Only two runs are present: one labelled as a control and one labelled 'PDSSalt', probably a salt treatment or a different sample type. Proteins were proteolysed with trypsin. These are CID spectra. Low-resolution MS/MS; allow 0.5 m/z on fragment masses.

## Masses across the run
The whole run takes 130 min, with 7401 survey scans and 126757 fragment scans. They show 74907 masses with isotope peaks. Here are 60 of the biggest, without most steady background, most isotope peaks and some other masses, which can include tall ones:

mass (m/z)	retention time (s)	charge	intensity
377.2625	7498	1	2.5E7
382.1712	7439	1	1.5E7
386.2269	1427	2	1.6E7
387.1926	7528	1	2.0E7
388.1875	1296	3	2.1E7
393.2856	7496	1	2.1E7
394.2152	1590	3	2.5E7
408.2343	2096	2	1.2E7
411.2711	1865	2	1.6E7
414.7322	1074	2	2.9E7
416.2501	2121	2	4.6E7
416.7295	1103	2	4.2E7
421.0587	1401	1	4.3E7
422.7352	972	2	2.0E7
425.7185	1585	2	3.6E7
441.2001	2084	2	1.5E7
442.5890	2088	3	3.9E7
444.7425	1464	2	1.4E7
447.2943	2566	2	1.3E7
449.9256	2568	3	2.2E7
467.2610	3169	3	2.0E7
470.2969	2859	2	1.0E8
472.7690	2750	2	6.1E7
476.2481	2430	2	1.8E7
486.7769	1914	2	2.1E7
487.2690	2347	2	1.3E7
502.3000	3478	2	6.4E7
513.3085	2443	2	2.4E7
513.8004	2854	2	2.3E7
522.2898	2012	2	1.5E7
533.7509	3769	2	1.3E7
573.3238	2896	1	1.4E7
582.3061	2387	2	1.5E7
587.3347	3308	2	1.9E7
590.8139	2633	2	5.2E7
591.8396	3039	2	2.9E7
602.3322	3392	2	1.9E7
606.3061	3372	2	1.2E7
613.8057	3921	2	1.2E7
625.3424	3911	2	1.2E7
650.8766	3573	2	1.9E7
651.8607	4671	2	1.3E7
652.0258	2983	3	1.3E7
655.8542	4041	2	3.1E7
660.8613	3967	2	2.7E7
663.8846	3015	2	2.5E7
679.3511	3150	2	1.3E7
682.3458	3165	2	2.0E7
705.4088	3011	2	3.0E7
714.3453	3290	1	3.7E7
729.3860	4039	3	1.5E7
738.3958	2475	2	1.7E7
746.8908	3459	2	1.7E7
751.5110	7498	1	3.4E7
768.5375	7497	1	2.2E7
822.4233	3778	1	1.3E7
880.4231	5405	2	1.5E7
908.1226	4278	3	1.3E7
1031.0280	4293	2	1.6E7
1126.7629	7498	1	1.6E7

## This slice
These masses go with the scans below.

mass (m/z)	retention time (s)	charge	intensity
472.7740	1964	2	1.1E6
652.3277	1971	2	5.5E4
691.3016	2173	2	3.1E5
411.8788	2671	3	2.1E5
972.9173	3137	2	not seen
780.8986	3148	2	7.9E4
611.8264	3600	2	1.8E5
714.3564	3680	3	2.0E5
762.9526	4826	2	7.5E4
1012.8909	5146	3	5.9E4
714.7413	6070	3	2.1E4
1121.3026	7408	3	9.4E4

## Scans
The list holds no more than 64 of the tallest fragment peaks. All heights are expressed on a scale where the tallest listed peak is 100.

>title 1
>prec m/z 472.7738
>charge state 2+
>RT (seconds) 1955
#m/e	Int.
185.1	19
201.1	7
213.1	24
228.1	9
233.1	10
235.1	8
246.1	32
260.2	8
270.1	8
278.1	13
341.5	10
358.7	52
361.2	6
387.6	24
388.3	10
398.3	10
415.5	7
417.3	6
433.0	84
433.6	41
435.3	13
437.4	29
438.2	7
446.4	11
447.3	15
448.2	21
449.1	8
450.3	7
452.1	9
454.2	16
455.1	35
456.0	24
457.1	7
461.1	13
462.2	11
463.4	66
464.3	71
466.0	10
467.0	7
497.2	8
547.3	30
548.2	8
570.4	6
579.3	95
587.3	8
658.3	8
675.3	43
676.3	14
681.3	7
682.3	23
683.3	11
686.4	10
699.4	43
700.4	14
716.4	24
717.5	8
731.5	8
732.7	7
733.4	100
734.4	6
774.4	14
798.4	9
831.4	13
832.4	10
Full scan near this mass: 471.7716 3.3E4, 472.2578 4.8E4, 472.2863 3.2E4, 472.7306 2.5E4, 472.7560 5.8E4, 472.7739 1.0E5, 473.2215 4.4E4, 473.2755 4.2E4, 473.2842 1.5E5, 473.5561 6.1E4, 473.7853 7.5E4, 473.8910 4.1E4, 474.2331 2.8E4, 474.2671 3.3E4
Peak annotations: y2 (246.1) | y3 (361.2) | y4 (448.2) | y5 (547.3) | y6 (675.3) | y7 (774.4) | y8 (831.4) | b3 (270.1) | b4 (398.3) | b5 (497.2) | b7 (699.4) | b8 (798.4) | y2-H2O (228.1) | y6-NH3 (658.3) | b7-H2O (681.3) | b7-NH3 (682.3) | prec-H2O²⁺ (463.4) | y4+i (449.1) | y5+i (548.2) | y6+i (676.3) | b7-NH3+i (683.3) | b7+i (700.4)
Rank 1: LGVQVSDVK - 0.99

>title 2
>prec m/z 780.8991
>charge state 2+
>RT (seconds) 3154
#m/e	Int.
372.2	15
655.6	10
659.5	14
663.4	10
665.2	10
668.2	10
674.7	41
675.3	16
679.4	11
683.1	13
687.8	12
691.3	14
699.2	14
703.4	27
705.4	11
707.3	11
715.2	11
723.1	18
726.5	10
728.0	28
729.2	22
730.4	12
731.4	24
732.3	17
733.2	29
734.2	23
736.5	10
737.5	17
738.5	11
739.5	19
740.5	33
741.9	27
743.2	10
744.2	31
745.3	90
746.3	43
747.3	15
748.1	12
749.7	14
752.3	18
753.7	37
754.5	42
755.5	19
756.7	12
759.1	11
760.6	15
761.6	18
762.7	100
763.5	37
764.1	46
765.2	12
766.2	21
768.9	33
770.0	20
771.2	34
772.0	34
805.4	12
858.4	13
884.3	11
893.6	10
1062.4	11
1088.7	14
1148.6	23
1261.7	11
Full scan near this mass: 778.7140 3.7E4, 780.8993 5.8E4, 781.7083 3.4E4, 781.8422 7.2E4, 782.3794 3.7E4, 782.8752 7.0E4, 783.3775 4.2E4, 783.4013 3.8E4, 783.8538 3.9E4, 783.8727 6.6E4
Peak annotations: y3 (372.2) | y6 (703.4) | y10 (1148.6) | y11 (1261.7) | b8 (858.4) | b10 (1088.7)
Rank 1: EGIISQMVETTPQK - 0.75

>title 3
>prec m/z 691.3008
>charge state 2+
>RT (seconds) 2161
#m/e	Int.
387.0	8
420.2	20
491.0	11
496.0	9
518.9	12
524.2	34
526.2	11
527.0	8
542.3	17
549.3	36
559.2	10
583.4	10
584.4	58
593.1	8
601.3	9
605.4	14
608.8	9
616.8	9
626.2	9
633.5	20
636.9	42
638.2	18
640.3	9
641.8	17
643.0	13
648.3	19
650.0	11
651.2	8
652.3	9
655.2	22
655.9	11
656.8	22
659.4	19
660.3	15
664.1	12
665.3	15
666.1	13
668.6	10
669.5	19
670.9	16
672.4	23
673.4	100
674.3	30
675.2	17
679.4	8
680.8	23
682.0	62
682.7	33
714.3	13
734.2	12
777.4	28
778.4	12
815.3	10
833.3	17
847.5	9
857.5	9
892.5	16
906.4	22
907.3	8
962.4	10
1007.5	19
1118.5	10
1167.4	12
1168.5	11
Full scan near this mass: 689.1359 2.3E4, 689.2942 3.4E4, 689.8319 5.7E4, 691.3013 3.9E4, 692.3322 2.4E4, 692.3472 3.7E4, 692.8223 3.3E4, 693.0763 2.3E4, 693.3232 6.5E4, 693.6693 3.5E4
Peak annotations: y3 (420.2) | y4 (549.3) | y5 (648.3) | y6 (777.4) | y7 (906.4) | y8 (1007.5) | y9 (1167.4) | y9²⁺ (584.4) | y10²⁺ (641.8) | b6 (734.2) | b7 (833.3) | b8 (962.4) | b7-H2O (815.3) | prec-H2O²⁺ (682.0) | y6+i (778.4) | y7+i (907.3) | y9+i (1168.5)
Rank 1: VDC[+57.0215]TEEVELC[+57.0215]K - 0.99

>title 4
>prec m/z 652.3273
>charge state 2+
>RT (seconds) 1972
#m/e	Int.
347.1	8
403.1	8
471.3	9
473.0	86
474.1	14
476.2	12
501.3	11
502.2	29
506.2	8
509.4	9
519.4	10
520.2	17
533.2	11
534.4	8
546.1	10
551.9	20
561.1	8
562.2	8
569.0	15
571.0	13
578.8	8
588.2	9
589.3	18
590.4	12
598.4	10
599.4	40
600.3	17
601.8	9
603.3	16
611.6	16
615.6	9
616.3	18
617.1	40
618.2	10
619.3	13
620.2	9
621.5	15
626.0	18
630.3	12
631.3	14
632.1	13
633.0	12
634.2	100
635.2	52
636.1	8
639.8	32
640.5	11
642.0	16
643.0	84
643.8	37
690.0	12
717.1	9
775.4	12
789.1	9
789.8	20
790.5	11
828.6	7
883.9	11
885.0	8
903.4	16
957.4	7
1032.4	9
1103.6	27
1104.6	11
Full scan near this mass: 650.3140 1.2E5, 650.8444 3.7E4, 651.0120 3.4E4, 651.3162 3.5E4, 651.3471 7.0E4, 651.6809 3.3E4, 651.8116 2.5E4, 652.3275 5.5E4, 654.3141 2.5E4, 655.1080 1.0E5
Peak annotations: y3 (347.1) | y4 (476.2) | y5 (589.3) | y7 (775.4) | y8 (903.4) | y9 (1032.4) | y10 (1103.6) | y11²⁺ (601.8) | b8 (828.6) | b9 (957.4) | a5 (501.3) | prec-H2O²⁺ (643.0) | y10+i (1104.6)
Rank 1: TVAEQDALETAR - 0.99

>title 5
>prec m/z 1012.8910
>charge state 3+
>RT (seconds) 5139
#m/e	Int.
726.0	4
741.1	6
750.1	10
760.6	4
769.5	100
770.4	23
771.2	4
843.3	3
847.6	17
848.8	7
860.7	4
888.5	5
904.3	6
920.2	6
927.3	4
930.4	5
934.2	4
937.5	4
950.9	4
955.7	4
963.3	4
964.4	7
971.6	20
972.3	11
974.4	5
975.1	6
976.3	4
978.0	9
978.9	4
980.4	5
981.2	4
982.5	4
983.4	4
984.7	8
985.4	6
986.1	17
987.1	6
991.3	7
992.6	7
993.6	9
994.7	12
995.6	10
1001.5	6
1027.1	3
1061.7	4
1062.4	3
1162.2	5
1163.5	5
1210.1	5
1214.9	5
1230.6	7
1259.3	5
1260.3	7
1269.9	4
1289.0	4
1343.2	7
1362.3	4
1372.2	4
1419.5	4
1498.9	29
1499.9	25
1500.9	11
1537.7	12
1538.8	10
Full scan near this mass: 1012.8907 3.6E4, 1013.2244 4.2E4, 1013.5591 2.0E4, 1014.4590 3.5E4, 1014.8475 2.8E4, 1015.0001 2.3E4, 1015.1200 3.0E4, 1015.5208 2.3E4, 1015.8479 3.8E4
Peak annotations: y16 (1537.7) | y16²⁺ (769.5) | y17²⁺ (847.6) | y21²⁺ (1061.7) | y28²⁺ (1419.5) | b14 (1498.9) | b14²⁺ (750.1) | b14+i (1499.9) | y16+i (1538.8)
Rank 1: VVMATDLLALTTLRPPGEIGADIAVGSAQR with an M+1 precursor - 0.40

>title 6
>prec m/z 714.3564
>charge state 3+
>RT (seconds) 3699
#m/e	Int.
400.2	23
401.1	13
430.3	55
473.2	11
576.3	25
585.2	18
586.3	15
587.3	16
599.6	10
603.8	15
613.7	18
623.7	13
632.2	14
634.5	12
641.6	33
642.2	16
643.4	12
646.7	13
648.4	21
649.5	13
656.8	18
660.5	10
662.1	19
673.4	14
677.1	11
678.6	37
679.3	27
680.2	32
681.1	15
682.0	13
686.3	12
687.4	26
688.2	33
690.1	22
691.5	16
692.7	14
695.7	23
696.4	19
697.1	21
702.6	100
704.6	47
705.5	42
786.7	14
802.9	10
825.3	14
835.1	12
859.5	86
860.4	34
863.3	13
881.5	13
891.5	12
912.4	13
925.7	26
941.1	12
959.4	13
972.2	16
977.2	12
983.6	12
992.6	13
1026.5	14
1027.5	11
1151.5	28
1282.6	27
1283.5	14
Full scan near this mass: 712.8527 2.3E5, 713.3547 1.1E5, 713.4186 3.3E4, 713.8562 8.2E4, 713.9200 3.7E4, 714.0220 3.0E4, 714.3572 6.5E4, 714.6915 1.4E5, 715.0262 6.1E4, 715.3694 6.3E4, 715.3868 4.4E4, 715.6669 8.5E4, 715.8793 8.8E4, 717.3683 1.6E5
Peak annotations: nothing assigned
Rank 1: no peptide assigned

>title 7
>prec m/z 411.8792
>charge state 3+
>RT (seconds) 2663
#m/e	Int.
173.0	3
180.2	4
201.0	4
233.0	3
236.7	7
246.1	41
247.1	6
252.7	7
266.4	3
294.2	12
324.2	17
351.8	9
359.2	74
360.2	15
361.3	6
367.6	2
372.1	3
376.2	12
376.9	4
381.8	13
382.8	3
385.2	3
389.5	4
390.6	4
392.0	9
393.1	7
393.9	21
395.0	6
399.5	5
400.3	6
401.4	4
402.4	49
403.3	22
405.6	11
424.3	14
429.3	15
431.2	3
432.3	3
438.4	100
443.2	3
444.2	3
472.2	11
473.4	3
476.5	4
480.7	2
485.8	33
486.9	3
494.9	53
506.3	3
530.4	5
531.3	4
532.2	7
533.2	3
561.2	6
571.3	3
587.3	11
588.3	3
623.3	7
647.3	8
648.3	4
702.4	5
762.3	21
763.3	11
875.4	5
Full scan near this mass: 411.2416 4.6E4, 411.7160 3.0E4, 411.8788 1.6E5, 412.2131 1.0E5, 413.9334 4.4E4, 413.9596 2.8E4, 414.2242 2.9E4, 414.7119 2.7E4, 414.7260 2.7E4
Peak annotations: y2 (246.1) | y3 (359.2) | y4 (472.2) | y5 (587.3) | y5²⁺ (294.2) | y6 (702.4) | y6²⁺ (351.8) | b4 (532.2) | b5 (647.3) | b5²⁺ (324.2) | b6 (762.3) | b6²⁺ (381.8) | b7 (875.4) | b7²⁺ (438.4) | b8²⁺ (494.9) | y7-H2O²⁺ (424.3) | b7-H2O²⁺ (429.3) | b8-H2O²⁺ (485.8) | y3+i (360.2) | y4+i (473.4) | b4+i (533.2) | y5+i (588.3) | b5+i (648.3) | b6+i (763.3)
Rank 1: RDPYDDLLAR - 0.99

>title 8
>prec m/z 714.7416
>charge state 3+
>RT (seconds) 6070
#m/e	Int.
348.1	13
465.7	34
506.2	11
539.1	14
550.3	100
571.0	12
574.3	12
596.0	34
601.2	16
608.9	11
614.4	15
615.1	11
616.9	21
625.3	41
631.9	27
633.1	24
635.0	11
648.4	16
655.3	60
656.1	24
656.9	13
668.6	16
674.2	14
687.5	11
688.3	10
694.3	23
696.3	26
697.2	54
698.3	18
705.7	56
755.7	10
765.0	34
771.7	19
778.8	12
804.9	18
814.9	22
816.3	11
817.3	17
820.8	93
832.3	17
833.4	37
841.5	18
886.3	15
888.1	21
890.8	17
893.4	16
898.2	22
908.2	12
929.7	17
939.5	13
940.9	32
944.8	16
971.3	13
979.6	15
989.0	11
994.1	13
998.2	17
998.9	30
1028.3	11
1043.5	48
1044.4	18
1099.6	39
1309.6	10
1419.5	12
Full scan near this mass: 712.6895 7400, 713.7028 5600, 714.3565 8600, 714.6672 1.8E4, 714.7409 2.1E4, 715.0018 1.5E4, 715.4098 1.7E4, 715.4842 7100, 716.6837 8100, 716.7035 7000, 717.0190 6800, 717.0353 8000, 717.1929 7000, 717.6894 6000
Peak annotations: y5 (614.4) | y7 (832.3) | y10 (1099.6) | y10²⁺ (550.3) | y12 (1309.6) | y12²⁺ (655.3) | b8 (833.4) | b9²⁺ (465.7) | b10 (1043.5) | b11²⁺ (571.0) | b15²⁺ (765.0) | b16²⁺ (814.9) | b17²⁺ (888.1) | b18²⁺ (944.8) | b19²⁺ (994.1) | b10+i (1044.4)
Rank 1: DSHVPILAPLPIGFAVFLVH - 0.99

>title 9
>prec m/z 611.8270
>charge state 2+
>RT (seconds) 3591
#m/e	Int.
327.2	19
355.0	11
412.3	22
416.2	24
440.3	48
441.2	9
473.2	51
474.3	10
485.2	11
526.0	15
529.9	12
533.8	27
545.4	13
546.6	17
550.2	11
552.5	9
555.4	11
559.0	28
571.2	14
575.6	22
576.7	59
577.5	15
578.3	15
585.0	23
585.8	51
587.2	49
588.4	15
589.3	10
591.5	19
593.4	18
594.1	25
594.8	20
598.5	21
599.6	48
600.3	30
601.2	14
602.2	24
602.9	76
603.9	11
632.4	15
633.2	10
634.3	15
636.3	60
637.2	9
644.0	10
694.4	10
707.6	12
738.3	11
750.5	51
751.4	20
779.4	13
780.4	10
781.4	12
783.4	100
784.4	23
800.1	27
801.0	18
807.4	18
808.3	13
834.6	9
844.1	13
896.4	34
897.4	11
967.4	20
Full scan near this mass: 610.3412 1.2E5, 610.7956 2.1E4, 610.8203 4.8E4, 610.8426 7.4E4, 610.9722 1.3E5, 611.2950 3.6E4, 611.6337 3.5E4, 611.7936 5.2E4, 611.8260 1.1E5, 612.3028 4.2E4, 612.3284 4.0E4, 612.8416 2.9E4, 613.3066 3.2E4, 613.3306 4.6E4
Peak annotations: y4 (416.2) | y5 (473.2) | y6 (636.3) | y7 (783.4) | y8 (896.4) | y9 (967.4) | y10²⁺ (533.8) | b4 (327.2) | b5 (440.3) | b7 (750.5) | b8 (807.4) | a5 (412.3) | prec-H2O²⁺ (602.9) | b5+i (441.2) | y5+i (474.3) | y6+i (637.2) | b7+i (751.4) | y7+i (784.4) | y8+i (897.4)
Rank 1: GVVALFYGN[+0.9840]GPK - 0.95

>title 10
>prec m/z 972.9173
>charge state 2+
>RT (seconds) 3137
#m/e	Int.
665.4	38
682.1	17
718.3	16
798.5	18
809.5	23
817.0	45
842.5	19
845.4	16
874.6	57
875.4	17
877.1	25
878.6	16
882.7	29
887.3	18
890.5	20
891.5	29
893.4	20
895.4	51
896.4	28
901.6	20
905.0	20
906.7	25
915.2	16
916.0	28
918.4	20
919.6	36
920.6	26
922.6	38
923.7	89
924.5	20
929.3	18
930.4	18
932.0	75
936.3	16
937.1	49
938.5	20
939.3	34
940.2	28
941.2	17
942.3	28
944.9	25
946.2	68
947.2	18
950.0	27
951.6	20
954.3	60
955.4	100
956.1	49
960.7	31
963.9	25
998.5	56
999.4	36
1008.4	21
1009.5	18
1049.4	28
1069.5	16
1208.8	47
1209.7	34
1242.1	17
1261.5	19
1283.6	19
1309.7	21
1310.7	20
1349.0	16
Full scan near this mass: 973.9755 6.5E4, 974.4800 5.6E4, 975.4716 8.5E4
Peak annotations: y5 (665.4) | y7 (895.4) | y8 (1008.4) | y10 (1283.6) | b8 (936.3) | b9 (1049.4) | b8-H2O (918.4) | b11-H2O (1261.5) | y7+i (896.4)
Rank 1: GEDDEDFQITEYQAQR with an M+1 precursor - 0.65

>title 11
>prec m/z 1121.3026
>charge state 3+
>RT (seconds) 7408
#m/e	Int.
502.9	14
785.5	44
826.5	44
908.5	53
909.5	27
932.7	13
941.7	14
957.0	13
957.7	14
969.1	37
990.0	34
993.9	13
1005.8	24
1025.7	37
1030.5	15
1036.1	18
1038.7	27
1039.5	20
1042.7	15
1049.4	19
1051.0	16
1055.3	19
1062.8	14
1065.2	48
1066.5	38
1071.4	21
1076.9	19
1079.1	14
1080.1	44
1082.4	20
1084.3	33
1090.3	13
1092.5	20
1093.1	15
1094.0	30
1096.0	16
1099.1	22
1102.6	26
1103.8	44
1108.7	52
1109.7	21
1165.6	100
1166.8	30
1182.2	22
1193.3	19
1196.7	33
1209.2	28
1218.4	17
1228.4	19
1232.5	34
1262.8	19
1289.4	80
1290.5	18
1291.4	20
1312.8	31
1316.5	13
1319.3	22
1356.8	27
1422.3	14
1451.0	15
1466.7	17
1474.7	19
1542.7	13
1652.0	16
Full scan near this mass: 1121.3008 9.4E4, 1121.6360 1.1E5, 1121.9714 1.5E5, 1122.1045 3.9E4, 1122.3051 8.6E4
Peak annotations: y7 (785.5) | y10 (1108.7) | y11 (1165.6) | y12 (1312.8) | y20²⁺ (1065.2) | b9 (908.5) | b19²⁺ (969.1) | b20²⁺ (1025.7) | b21²⁺ (1099.1) | b24²⁺ (1232.5) | b25²⁺ (1289.4) | b28²⁺ (1451.0) | b21-H2O²⁺ (1090.3) | b9+i (909.5) | y10+i (1109.7) | y11+i (1166.8)
Rank 1: IAPTVLVDVPLDTALMTGEIFGPLLPIITVDK - 0.60

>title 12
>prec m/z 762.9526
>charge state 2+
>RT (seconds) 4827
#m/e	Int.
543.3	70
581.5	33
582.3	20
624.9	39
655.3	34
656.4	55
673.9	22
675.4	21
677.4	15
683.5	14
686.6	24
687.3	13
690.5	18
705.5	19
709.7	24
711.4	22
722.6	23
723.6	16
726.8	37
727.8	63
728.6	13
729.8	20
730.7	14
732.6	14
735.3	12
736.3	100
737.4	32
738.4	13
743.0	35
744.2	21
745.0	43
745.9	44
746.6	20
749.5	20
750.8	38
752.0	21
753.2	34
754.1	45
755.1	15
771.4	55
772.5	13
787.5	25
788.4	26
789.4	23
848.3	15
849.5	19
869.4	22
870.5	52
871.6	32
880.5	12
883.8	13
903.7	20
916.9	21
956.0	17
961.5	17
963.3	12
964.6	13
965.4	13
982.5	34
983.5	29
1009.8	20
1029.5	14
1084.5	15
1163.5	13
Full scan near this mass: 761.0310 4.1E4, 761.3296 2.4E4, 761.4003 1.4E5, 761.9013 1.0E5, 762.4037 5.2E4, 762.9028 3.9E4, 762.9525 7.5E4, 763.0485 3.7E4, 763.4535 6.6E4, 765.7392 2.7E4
Peak annotations: y5 (543.3) | y6 (656.4) | y7 (771.4) | y8 (870.5) | y9 (983.5) | y10 (1084.5) | b6 (655.3) | b8 (869.4) | b9 (982.5) | b9-H2O (964.6) | prec-H2O²⁺ (754.1) | y7+i (772.5) | y8+i (871.6)
Rank 1: VIDITLVDLPGITR - 0.90

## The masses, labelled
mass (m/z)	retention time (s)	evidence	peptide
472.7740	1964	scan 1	LGVQVSDVK
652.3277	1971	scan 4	TVAEQDALETAR
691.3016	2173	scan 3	VDC[+57.0215]TEEVELC[+57.0215]K
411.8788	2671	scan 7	RDPYDDLLAR
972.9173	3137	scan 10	GEDDEDFQITEYQAQR with an M+1 precursor (uncertain)
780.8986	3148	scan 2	EGIISQMVETTPQK (uncertain)
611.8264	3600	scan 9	GVVALFYGN[+0.9840]GPK
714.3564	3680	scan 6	unknown
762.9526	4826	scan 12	VIDITLVDLPGITR
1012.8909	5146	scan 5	VVMATDLLALTTLRPPGEIGADIAVGSAQR with an M+1 precursor (only a guess)
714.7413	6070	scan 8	DSHVPILAPLPIGFAVFLVH
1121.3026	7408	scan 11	IAPTVLVDVPLDTALMTGEIFGPLLPIITVDK (uncertain)